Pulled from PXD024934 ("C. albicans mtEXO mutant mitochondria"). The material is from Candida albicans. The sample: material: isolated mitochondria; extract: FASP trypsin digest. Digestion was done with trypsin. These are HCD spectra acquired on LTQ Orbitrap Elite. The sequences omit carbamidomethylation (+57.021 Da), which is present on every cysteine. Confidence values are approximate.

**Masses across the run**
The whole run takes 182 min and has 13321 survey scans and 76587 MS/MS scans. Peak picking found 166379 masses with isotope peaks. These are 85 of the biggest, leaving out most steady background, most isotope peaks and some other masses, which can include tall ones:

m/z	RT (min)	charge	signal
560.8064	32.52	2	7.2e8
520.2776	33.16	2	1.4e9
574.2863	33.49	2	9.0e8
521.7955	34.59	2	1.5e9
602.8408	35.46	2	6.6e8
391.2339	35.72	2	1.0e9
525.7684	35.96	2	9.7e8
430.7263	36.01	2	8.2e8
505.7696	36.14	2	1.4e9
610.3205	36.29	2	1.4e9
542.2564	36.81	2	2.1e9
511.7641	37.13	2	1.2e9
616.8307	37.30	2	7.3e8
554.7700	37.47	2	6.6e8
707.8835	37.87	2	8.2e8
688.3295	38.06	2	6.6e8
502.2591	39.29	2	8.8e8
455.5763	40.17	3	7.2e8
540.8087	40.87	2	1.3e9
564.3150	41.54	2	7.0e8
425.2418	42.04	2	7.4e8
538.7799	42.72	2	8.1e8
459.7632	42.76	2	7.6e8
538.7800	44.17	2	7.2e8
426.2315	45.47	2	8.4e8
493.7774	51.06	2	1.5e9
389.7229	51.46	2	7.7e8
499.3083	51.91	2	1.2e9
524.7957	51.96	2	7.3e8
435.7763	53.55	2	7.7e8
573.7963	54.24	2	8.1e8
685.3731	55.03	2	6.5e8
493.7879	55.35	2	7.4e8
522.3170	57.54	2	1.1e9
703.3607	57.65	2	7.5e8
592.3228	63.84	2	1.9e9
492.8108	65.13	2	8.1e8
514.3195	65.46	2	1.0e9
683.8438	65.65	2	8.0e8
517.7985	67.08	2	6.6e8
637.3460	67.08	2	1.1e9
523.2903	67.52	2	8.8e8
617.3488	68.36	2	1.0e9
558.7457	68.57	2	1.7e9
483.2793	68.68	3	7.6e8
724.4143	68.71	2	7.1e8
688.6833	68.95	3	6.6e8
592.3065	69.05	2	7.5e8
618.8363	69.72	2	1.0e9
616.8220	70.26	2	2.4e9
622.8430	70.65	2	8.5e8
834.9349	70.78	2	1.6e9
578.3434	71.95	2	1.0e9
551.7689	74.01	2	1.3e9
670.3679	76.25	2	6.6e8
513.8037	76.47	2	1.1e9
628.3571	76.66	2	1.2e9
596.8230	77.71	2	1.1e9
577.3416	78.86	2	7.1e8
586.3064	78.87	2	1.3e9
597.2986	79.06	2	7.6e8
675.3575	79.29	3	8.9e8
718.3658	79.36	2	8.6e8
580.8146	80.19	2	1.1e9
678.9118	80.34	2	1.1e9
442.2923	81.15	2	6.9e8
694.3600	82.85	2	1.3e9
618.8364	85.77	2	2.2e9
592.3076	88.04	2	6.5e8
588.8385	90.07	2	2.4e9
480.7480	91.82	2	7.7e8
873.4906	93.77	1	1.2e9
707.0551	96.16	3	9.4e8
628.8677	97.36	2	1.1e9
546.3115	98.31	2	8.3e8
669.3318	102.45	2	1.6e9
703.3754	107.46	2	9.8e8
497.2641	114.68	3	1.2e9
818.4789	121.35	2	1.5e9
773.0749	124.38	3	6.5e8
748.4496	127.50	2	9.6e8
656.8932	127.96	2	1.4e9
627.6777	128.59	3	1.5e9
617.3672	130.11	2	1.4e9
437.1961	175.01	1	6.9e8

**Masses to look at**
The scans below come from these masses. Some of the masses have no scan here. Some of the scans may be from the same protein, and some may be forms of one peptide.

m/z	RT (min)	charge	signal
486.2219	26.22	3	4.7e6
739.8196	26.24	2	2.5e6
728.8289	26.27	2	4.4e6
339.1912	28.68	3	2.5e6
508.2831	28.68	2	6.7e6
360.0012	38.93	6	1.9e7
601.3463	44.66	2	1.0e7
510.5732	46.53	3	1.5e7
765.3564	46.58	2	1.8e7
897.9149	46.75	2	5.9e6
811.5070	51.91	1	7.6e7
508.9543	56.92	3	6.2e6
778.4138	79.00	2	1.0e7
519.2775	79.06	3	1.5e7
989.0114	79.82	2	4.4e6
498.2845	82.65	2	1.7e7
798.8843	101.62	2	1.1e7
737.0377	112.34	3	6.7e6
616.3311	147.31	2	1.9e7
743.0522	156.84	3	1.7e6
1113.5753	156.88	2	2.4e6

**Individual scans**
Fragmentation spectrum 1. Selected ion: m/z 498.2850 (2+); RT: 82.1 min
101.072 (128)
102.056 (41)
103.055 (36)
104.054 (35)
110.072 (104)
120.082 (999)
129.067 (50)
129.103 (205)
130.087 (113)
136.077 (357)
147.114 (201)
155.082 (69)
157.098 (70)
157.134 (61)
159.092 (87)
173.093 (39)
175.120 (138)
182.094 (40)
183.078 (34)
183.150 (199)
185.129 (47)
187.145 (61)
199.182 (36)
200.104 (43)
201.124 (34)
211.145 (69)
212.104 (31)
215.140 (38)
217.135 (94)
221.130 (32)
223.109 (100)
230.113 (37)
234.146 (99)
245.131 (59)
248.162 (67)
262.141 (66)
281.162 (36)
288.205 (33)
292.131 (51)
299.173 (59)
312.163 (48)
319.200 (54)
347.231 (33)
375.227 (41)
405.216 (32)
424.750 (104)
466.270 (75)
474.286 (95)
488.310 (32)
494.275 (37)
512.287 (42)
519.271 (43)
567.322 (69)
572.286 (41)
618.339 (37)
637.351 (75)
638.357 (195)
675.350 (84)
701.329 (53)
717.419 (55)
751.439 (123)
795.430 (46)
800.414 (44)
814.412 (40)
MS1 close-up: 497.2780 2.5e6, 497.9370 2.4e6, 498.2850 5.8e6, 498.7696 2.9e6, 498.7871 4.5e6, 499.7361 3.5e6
Rank 1: FPIAGYLSK
Posterior probability: 99%
Peak annotations: 101.072: int. AG-CO, 120.082: imm F, 129.067: int. AG, 129.103: y1-H2O, 130.087: y1-NH3, 136.077: imm Y, 147.114: y1, 157.134: int. IA-CO, 183.150: int. PI-CO, 185.129: int. IA, 201.124: int. LS, 211.145: int. PI, 217.135: a2, 234.146: y2, 245.131: b2, 292.131: int. AGY, 347.231: y3, 405.216: int. IAGY, 424.750: y8^2+, 567.322: y5, 638.357: y6, 751.439: y7

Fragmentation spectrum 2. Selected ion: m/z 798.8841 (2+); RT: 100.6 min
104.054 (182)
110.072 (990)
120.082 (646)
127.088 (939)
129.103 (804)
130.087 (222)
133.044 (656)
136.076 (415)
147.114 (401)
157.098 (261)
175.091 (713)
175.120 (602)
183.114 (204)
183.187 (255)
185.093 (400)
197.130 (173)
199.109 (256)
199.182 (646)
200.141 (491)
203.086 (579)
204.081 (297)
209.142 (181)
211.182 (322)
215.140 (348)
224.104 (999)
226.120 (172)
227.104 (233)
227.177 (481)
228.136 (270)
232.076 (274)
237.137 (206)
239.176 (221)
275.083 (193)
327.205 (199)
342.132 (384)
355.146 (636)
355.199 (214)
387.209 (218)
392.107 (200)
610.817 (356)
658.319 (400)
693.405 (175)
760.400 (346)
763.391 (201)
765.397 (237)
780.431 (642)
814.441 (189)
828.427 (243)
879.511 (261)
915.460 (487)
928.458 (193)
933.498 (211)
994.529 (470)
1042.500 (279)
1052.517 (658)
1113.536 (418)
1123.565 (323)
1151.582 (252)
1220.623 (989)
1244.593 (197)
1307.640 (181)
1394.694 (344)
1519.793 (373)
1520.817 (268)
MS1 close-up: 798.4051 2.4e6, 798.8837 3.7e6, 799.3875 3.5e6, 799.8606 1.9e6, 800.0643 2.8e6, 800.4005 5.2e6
Rank 1: AMSSPEDVSYEILR
Posterior probability: 99%
Peak annotations: 104.054: imm M, 136.076: imm Y, 175.091: a2, 175.120: y1, 203.086: b2, 342.132: int. PED, 610.817: y10^2+, 693.405: y5, 780.431: y6, 879.511: y7, 994.529: y8, 1123.565: y9, 1220.623: y10, 1394.694: y12

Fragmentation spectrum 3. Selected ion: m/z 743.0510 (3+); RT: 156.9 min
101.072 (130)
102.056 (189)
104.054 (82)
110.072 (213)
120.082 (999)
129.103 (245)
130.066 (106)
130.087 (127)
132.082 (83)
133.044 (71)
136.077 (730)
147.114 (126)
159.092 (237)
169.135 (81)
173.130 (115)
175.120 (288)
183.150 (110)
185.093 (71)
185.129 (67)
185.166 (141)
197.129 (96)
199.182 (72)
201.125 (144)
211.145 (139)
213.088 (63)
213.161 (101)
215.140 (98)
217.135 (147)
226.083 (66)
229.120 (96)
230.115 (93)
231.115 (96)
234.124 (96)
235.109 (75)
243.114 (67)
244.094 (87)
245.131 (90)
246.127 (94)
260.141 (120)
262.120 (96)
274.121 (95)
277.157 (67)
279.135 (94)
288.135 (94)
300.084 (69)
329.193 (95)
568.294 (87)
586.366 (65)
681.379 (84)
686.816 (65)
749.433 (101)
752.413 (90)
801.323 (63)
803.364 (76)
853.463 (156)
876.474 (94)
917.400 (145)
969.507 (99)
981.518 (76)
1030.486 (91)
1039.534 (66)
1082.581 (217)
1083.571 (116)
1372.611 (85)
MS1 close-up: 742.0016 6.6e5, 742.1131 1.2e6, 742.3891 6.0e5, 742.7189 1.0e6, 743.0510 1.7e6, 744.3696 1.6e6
Rank 1: VPFESNENLITQTALYVMR with an M+2 precursor
Posterior probability: 99%
Peak annotations: 101.072: imm Q, 102.056: imm E, 104.054: imm M, 120.082: imm F, 136.077: imm Y, 169.135: a2, 175.120: y1, 197.129: b2, 568.294: y4, 681.379: y5, 752.413: y6, 803.364: b7, 853.463: y7, 917.400: b8, 981.518: y8, 1030.486: b9, 1082.581: y9

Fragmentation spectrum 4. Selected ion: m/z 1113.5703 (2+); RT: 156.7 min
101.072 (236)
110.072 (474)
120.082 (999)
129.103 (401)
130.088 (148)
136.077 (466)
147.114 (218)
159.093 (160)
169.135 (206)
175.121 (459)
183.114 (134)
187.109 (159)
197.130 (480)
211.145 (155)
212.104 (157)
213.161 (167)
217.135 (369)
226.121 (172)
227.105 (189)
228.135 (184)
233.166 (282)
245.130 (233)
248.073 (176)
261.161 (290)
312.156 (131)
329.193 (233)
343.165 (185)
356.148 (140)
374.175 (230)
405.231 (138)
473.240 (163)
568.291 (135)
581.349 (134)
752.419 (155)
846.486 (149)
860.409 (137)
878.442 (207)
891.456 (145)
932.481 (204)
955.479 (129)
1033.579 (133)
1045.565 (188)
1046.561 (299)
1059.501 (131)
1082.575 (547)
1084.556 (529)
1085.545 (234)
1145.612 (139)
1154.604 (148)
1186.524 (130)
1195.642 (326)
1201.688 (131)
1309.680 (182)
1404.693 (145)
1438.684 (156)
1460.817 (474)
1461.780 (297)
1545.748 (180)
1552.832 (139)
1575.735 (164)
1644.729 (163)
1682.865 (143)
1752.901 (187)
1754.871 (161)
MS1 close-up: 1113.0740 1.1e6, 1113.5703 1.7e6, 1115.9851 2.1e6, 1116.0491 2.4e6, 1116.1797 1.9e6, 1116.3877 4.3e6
Rank 1: VPFESNENLITQTALYVMR with an M+1 precursor
Posterior probability: 70%
Lower-ranked matches: VPFESNEN(+0.98)LITQTALYVMR, 10%
Either deamidation, or the instrument picked a heavier isotope.
Peak annotations (top candidate): 101.072: imm Q, 120.082: imm F, 136.077: imm Y, 169.135: a2, 175.121: y1, 197.130: b2, 374.175: int. PFE, 405.231: y3, 473.240: b4, 568.291: y4, 752.419: y6, 932.481: y16-H2O^2+, 1082.575: y9, 1195.642: y10, 1752.901: y15

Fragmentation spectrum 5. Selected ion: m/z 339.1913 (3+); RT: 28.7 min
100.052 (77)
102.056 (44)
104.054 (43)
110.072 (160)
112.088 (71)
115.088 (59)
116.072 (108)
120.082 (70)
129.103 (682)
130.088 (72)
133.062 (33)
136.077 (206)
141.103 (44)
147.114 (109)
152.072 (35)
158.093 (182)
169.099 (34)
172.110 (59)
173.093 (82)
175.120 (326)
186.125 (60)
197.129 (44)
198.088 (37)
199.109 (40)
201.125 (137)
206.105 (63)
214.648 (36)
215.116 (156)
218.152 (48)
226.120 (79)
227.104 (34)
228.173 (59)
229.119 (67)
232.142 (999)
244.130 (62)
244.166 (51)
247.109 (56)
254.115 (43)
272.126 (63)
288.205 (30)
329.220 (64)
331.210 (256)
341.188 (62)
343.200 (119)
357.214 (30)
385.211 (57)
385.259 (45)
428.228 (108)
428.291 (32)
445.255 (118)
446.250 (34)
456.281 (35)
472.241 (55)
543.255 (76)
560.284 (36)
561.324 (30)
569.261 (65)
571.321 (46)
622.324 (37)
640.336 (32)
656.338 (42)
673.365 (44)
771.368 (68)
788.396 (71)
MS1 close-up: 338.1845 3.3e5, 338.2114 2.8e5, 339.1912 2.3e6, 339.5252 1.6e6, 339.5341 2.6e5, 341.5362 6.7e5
Rank 1: VKDLDNVGR
Posterior probability: 99%
Peak annotations: 112.088: imm R-NH3, 158.093: y1-NH3, 175.120: y1, 201.125: int. DL-CO, 215.116: y2-NH3, 228.173: b2, 229.119: int. DL, 232.142: y2, 244.130: int. KD, 331.210: y3, 343.200: b3, 357.214: int. KDL, 428.228: y4-NH3, 428.291: a4, 445.255: y4, 456.281: b4, 472.241: int. KDLD, 543.255: y5-NH3, 560.284: y5, 656.338: y6-NH3, 673.365: y6, 771.368: y7-NH3, 788.396: y7

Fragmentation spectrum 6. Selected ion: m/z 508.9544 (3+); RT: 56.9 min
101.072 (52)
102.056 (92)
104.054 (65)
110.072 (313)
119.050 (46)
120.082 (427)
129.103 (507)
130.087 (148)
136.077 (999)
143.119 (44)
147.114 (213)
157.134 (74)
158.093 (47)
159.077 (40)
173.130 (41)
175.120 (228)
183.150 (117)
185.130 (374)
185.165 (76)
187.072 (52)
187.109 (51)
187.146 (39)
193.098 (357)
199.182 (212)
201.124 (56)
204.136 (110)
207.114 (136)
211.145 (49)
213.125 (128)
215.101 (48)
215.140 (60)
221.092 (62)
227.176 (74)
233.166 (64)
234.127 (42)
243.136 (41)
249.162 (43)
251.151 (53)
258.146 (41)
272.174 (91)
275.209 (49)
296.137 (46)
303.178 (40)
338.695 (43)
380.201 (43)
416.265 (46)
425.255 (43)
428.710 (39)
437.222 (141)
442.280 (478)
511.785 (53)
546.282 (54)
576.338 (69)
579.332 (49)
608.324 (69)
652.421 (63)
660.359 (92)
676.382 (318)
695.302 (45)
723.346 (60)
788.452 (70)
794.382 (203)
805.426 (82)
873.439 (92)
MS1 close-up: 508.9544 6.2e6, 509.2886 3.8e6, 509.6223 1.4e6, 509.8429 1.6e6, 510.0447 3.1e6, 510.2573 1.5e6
Rank 1: GTHIHVNNPIPLGR
Posterior probability: 99%
Peak annotations: 110.072: imm H, 158.093: y1-NH3, 159.077: b2, 175.120: y1, 296.137: b3, 380.201: b7^2+, 425.255: y4-NH3, 428.710: b8-NH3^2+, 437.222: b8^2+, 442.280: y4, 546.282: b5, 652.421: y6, 873.439: b8

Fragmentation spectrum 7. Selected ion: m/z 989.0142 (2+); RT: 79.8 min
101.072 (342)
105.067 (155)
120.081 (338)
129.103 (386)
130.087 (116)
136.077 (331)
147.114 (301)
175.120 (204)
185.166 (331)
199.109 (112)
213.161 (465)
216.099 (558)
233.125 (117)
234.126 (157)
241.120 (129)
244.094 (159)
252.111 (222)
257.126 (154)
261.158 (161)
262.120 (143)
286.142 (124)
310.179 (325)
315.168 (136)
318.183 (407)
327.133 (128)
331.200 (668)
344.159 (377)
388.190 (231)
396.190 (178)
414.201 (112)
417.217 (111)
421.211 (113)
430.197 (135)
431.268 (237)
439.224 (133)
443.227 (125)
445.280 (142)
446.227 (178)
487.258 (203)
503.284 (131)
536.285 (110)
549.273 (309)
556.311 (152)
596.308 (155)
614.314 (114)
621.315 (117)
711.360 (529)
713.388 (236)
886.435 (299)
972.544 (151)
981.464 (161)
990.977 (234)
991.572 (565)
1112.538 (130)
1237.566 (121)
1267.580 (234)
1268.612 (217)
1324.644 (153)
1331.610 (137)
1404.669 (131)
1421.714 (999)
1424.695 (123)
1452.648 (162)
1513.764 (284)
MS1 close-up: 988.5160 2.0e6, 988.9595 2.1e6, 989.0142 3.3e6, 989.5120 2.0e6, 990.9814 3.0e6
Rank 1: IVSQQPPNNIGQYVEYK
Posterior probability: 99%
Peak annotations: 101.072: imm Q, 129.103: y1-H2O, 130.087: y1-NH3, 136.077: imm Y, 147.114: y1, 185.166: a2, 213.161: b2, 310.179: y2, 315.168: int. VSQ, 344.159: int. SQQ, 421.211: y3-H2O, 439.224: y3, 443.227: int. VSQQ, 536.285: int. PPNNI, 556.311: b5, 711.360: y12^2+, 886.435: y7, 1421.714: y12

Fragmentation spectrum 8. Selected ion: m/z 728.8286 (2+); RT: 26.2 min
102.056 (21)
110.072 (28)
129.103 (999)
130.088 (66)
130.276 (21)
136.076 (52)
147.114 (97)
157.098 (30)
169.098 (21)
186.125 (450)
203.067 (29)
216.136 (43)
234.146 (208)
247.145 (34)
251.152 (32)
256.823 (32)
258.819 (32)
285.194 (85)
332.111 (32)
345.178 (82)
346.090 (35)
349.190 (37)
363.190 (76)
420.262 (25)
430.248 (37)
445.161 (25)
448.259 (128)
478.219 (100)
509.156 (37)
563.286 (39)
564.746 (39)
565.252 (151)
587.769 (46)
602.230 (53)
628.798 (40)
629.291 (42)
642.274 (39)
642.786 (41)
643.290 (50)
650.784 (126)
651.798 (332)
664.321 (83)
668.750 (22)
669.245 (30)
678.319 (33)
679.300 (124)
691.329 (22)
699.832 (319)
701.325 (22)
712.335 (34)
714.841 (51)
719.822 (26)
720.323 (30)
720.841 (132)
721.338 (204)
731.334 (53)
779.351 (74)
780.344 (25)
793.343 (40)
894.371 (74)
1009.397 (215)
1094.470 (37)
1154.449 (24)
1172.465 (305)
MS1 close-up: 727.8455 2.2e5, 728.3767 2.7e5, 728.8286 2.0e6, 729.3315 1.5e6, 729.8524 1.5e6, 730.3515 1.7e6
Rank 1: VGKYDDDVSDESK
Posterior probability: 99%
Peak annotations: 102.056: imm E, 129.103: a2, 130.088: y1-NH3, 136.076: imm Y, 147.114: y1, 157.098: b2, 186.125: int. GK, 203.067: int. SD, 216.136: y2-H2O, 234.146: y2, 285.194: b3, 332.111: int. SDE, 345.178: y3-H2O, 346.090: int. DDD, 349.190: int. GKY, 363.190: y3, 420.262: a4, 430.248: b4-H2O, 445.161: int. DDDV, 448.259: b4, 478.219: y4, 509.156: int. YDDD, 563.286: b5, 565.252: y5, 642.274: y11-NH3^2+, 650.784: y11^2+, 664.321: y6, 678.319: b6, 679.300: y12^2+, 719.822: prec-H2O^2+, 720.323: prec-NH3^2+, 779.351: y7, 793.343: b7, 894.371: y8, 1009.397: y9, 1094.470: b10, 1154.449: y10-H2O, 1172.465: y10

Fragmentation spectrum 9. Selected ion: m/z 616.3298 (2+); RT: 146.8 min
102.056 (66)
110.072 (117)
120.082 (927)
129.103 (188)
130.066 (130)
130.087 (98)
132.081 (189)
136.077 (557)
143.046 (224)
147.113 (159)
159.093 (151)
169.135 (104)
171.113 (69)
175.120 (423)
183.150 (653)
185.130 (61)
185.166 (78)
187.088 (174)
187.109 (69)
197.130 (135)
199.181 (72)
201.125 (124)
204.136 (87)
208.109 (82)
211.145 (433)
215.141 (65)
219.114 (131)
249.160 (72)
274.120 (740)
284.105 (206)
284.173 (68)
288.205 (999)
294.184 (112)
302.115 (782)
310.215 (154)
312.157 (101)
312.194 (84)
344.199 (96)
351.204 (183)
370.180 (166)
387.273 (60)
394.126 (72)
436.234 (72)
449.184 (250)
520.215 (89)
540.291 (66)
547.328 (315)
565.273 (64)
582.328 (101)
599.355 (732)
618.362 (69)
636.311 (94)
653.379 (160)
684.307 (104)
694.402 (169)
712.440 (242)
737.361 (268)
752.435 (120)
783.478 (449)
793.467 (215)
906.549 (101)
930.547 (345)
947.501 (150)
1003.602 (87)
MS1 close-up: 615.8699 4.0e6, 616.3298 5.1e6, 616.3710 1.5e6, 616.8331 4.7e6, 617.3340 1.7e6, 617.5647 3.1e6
Rank 1: DWFALPVDIR
Posterior probability: 99%
Peak annotations: 120.082: imm F, 159.093: imm W, 169.135: int. PV-CO, 175.120: y1, 183.150: int. LP-CO, 185.130: int. AL, 197.130: int. PV, 211.145: int. LP, 219.114: int. FA, 274.120: a2, 284.105: b2-H2O, 288.205: y2, 302.115: b2, 310.215: int. LPV, 312.157: int. PVD, 449.184: b3, 582.328: y5-NH3, 599.355: y5, 712.440: y6, 783.478: y7, 930.547: y8
Likely interfering peptide: QPPITFELYDDVTPITAENFR [z=4] - 436.234: y3, 565.273: y4, 636.311: y5, 737.361: y6, 947.501: y8

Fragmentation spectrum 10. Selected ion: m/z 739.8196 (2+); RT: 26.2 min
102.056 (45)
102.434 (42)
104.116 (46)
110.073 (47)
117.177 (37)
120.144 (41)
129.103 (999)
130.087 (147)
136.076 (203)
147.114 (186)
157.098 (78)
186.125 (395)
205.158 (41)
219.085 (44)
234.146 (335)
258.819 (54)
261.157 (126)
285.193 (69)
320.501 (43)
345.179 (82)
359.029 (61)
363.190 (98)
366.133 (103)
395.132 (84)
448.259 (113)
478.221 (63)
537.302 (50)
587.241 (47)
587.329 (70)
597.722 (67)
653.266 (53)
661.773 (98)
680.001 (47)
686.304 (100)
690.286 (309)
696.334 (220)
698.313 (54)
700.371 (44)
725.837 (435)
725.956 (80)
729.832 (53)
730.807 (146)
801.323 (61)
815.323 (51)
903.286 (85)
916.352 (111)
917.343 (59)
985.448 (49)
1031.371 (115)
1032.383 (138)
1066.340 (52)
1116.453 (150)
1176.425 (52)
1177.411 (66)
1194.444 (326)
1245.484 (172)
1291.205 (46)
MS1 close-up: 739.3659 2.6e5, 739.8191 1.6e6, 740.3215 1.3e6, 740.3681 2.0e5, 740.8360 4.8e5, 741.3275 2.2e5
Compared with scan 8, this peptide measures about 21.98 Da heavier. The peaks in common include scan 8's b2, b3, b4, y1, y2, y3 and y4. Shifted by that mass: scan 8's b7 to 815.323, b10 to 1116.453, y7 to 801.323, y8 to 916.352, y9 to 1031.371.
Rank 1: VGKYDDDVSDESK plus a sodium ion in place of a proton (+21.982 Da), site not determined
Posterior probability: 90%
Peak annotations: 102.056: imm E, 129.103: a2, 130.087: y1-NH3, 136.076: imm Y, 147.114: y1, 157.098: b2, 186.125: int. GK, 234.146: y2, 285.193: b3, 345.179: y3-H2O, 363.190: y3, 448.259: b4, 478.221: y4, 597.722: y10^2+, 653.266: y11-NH3^2+, 661.773: y11^2+, 690.286: y12^2+, 730.807: prec-H2O^2+, 801.323: y7, 815.323: b7, 916.352: y8, 1031.371: y9, 1032.383: y9 isotope, 1116.453: b10, 1176.425: y10-H2O, 1177.411: y10-NH3, 1194.444: y10, 1245.484: b11

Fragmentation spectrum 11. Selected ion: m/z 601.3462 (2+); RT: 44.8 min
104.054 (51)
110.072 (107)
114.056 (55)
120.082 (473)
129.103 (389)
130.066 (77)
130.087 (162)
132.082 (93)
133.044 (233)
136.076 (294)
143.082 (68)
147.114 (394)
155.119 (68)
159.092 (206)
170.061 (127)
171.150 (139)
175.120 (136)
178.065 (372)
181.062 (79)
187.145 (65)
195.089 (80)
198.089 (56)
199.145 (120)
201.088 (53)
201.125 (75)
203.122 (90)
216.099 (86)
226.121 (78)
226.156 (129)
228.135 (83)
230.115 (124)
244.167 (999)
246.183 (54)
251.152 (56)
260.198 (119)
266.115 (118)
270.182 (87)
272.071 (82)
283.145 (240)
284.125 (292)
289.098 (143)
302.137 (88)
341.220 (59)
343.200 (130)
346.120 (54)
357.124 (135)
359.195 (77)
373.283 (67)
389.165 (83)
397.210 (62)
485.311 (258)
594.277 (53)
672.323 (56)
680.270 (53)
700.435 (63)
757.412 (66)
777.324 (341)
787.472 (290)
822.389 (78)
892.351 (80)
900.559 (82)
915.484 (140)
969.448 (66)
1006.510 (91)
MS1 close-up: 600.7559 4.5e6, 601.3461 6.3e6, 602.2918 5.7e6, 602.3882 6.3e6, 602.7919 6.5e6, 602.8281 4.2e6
Rank 1: (+42.01)-ASTISSKPQLK
Posterior probability: 99%
Peak annotations: 114.056: b1, 129.103: y1-H2O, 130.087: y1-NH3, 147.114: y1, 201.088: b2, 260.198: y2, 284.125: b3-H2O, 302.137: b3, 359.195: b7^2+, 397.210: b4-H2O, 485.311: y4, 700.435: y6, 787.472: y7, 900.559: y8

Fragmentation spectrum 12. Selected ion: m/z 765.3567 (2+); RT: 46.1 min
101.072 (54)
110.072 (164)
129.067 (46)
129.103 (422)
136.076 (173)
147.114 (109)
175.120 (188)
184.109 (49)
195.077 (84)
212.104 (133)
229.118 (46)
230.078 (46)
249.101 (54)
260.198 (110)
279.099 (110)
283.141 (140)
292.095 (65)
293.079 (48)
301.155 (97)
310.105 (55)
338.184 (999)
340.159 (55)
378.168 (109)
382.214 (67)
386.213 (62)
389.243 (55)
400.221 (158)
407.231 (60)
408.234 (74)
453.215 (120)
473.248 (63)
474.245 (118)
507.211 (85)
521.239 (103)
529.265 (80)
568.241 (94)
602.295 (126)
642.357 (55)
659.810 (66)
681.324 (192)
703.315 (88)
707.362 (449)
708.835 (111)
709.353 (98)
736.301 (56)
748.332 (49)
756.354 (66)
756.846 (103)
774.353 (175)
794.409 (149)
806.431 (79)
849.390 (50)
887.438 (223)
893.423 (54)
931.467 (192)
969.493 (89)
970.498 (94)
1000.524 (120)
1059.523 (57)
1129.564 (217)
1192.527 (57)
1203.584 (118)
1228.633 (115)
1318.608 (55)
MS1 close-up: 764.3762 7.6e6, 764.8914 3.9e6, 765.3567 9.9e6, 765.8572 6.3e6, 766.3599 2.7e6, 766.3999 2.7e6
Rank 1: NPDGSQHIIDDYR
Posterior probability: 99%
Peak annotations: 101.072: imm Q, 110.072: imm H, 136.076: imm Y, 175.120: y1, 184.109: a2, 195.077: b2-NH3, 212.104: b2, 229.118: int. ID, 279.099: int. DY, 310.105: b3-NH3, 338.184: y2, 453.215: y3, 507.211: int. IDDY, 568.241: y4, 602.295: y10^2+, 659.810: y11^2+, 681.324: y5, 736.301: b7, 756.354: prec-H2O^2+, 756.846: prec-NH3^2+, 794.409: y6, 849.390: b8, 931.467: y7, 1059.523: y8, 1192.527: b11, 1203.584: y10, 1318.608: y11
Likely interfering peptide: GASDGGLYVPHSPNR [z=2] - 129.067: b2, 473.248: y4, 707.362: y6, 806.431: y7, 969.493: y8

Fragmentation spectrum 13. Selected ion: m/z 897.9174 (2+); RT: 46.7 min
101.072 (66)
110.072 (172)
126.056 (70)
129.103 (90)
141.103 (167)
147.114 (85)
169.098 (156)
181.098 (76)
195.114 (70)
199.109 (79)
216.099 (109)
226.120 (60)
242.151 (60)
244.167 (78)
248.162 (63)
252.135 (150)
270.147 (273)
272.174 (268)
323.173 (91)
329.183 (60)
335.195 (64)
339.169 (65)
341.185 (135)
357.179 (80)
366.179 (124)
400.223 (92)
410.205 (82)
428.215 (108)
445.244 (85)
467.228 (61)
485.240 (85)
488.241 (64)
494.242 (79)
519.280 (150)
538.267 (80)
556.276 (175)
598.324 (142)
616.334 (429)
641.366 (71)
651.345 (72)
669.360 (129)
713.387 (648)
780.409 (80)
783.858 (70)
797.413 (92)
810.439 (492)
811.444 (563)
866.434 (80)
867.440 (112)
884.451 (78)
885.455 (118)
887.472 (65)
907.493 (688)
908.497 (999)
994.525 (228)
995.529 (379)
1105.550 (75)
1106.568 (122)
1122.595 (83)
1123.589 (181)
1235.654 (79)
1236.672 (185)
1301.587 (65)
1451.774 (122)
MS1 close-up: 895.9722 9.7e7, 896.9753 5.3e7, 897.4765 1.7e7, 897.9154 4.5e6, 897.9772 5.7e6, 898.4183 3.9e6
Rank 1: DLHQATAFEESSSGTSK
Posterior probability: 90%
Peak annotations: 101.072: imm Q, 110.072: imm H, 129.103: y1-H2O, 147.114: y1, 335.195: y3, 366.179: b3, 494.242: b4, 783.858: y15^2+, 1301.587: y13

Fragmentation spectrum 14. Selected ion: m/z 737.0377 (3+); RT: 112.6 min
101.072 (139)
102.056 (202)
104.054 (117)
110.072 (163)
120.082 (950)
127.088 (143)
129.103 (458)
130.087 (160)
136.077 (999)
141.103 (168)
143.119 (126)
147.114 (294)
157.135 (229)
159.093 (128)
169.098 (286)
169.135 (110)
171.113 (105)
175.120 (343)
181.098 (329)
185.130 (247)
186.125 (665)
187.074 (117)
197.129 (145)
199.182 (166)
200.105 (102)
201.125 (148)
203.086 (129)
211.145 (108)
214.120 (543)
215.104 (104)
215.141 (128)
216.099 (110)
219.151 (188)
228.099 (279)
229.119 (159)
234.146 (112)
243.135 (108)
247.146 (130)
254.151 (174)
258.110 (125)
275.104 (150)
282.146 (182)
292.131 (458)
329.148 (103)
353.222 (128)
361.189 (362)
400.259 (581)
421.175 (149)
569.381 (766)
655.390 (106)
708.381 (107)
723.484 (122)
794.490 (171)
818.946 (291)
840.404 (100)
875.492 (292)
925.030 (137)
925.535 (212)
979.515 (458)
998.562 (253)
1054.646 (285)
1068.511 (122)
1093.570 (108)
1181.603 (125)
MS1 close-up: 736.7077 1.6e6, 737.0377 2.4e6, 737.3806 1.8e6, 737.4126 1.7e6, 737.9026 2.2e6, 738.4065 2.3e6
Rank 1: unknown

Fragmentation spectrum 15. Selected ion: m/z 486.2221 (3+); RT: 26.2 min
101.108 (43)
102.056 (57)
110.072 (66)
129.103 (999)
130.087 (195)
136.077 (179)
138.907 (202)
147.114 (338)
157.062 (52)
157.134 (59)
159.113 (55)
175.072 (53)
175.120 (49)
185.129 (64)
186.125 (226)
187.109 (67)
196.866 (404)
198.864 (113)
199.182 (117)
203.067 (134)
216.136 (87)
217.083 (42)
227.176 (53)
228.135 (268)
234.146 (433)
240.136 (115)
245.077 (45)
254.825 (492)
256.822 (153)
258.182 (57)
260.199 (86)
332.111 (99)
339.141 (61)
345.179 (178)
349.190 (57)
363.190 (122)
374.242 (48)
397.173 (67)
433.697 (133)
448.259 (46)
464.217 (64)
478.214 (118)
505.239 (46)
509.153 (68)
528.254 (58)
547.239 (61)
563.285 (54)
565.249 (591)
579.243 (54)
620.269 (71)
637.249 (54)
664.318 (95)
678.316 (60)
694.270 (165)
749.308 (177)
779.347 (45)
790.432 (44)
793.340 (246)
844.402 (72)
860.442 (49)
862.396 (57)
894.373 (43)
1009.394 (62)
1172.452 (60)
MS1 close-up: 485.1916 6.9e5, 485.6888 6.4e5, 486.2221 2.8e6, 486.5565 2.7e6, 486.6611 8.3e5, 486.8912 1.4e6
The same neutral mass as scan 8, at another charge and at about the same time. Recurring here: that scan's y2, y3, y4, y5, y6, y7, y8 and y9.
Rank 1: VGKYDDDVSDESK
Posterior probability: 99%
Peak annotations: 101.108: imm K, 102.056: imm E, 129.103: a2, 130.087: y1-NH3, 136.077: imm Y, 147.114: y1, 159.113: int. VS-CO, 175.072: int. SD-CO, 186.125: int. GK, 187.109: int. VS, 203.067: int. SD, 216.136: y2-H2O, 217.083: int. ES, 234.146: y2, 245.077: int. DE, 332.111: int. SDE, 345.179: y3-H2O, 349.190: int. GKY, 363.190: y3, 397.173: b7^2+, 448.259: b4, 464.217: int. GKYD, 478.214: y4, 509.153: int. YDDD, 547.239: y5-H2O, 563.285: b5, 565.249: y5, 664.318: y6, 678.316: b6, 779.347: y7, 793.340: b7, 894.373: y8, 1009.394: y9

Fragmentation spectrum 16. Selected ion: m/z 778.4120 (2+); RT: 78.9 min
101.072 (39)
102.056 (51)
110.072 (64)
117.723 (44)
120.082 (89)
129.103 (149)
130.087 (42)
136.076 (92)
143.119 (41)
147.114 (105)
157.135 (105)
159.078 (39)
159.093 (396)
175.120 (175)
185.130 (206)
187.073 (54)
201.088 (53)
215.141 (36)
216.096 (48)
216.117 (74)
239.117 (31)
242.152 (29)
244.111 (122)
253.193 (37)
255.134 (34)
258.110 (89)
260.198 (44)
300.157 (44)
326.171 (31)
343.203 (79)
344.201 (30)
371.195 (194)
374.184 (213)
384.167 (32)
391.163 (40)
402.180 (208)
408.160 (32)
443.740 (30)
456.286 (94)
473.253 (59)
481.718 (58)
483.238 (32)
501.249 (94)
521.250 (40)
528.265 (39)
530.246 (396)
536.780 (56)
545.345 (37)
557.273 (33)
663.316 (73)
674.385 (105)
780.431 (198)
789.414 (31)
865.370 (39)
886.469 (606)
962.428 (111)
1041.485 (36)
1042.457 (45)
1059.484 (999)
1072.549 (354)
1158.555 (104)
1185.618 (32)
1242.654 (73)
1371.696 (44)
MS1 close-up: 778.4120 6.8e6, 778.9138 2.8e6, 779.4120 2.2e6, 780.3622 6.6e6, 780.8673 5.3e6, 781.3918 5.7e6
Rank 1: IAEGIWPDEIKER
Posterior probability: 99%
Peak annotations: 102.056: imm E, 157.135: a2, 159.093: imm W, 175.120: y1, 185.130: b2, 258.110: int. AEG, 300.157: int. EGI, 343.203: a4, 371.195: b4, 443.740: y7^2+, 528.265: y8-NH3^2+, 536.780: y8^2+, 545.345: y4, 674.385: y5, 789.414: y6, 886.469: y7, 1072.549: y8, 1242.654: y10, 1371.696: y11

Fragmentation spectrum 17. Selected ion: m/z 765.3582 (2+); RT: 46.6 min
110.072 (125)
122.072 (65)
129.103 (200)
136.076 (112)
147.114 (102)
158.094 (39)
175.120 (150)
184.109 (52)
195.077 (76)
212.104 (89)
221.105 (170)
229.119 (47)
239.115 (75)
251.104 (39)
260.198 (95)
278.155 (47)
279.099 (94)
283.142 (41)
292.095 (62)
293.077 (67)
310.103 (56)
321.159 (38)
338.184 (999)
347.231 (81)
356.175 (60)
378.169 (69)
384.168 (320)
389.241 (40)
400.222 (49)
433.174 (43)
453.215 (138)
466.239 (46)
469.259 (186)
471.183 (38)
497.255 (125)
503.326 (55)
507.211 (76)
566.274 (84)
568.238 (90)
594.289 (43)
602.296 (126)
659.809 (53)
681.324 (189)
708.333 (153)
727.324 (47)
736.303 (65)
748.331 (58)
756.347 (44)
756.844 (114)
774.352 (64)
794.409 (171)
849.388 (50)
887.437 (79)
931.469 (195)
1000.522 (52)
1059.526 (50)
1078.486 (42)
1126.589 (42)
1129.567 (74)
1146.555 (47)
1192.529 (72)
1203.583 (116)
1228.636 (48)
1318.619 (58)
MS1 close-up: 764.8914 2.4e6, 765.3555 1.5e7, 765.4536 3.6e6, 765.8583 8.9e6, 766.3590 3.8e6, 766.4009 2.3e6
The same precursor as scan 12. Shared peaks include scan 12's y5, y6, y7, y8, y10, y10^2+, y11 and y11^2+.
Rank 1: NPDGSQHIIDDYR
Posterior probability: 99%
Peak annotations: 110.072: imm H, 136.076: imm Y, 158.094: y1-NH3, 175.120: y1, 184.109: a2, 195.077: b2-NH3, 212.104: b2, 229.119: int. ID, 251.104: int. DY-CO, 279.099: int. DY, 310.103: b3-NH3, 321.159: y2-NH3, 338.184: y2, 453.215: y3, 466.239: y7^2+, 471.183: b5, 507.211: int. IDDY, 568.238: y4, 602.296: y10^2+, 659.809: y11^2+, 681.324: y5, 708.333: y12^2+, 736.303: b7, 756.347: prec-H2O^2+, 756.844: prec-NH3^2+, 794.409: y6, 849.388: b8, 931.469: y7, 1059.526: y8, 1146.555: y9, 1192.529: b11, 1203.583: y10, 1318.619: y11

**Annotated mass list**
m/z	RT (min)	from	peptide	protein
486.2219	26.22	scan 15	VGKYDDDVSDESK	STT3
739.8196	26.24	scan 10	VGKYDDDVSDESK plus a sodium ion in place of a proton (+21.982 Da), site not determined	STT3
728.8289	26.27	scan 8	VGKYDDDVSDESK	STT3
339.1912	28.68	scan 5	VKDLDNVGR	STT3
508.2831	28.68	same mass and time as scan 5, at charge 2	VKDLDNVGR	STT3
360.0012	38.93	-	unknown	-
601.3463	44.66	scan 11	(+42.01)-ASTISSKPQLK	STT3
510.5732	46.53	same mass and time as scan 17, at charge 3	NPDGSQHIIDDYR	STT3
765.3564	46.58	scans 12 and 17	NPDGSQHIIDDYR	STT3
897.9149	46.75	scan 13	DLHQATAFEESSSGTSK	STT3
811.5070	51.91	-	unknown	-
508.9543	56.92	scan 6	GTHIHVNNPIPLGR	THR1
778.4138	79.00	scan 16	IAEGIWPDEIKER	STT3
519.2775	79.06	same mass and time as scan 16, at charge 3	IAEGIWPDEIKER	STT3
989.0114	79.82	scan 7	IVSQQPPNNIGQYVEYK	THR1
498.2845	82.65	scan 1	FPIAGYLSK	STT3
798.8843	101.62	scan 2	AMSSPEDVSYEILR	STT3
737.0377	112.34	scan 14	unknown	-
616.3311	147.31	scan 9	DWFALPVDIR	STT3
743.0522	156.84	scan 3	VPFESNENLITQTALYVMR with an M+2 precursor	THR1
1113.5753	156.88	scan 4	VPFESNENLITQTALYVMR with an M+1 precursor (uncertain)	THR1, if the peptide is right

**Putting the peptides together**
- Scans 1, 2, 5, 8, 9, 10, 11, 12, 13, 15, 16 and 17: 9 peptides of Dolichyl-diphosphooligosaccharide--protein glycosyltransferase subunit STT3 (STT3, Q5ALU8). These scans cover residues 2-12, 112-121, 448-460, 470-478, 515-527, 579-592, 623-635 and 712-737 of its 751 residues.
- Scans 3, 6 and 7: 3 peptides of Homoserine kinase (THR1, Q92209). These scans cover residues 61-79, 89-102 and 192-208 of its 357 residues. Scan 4 may belong here too.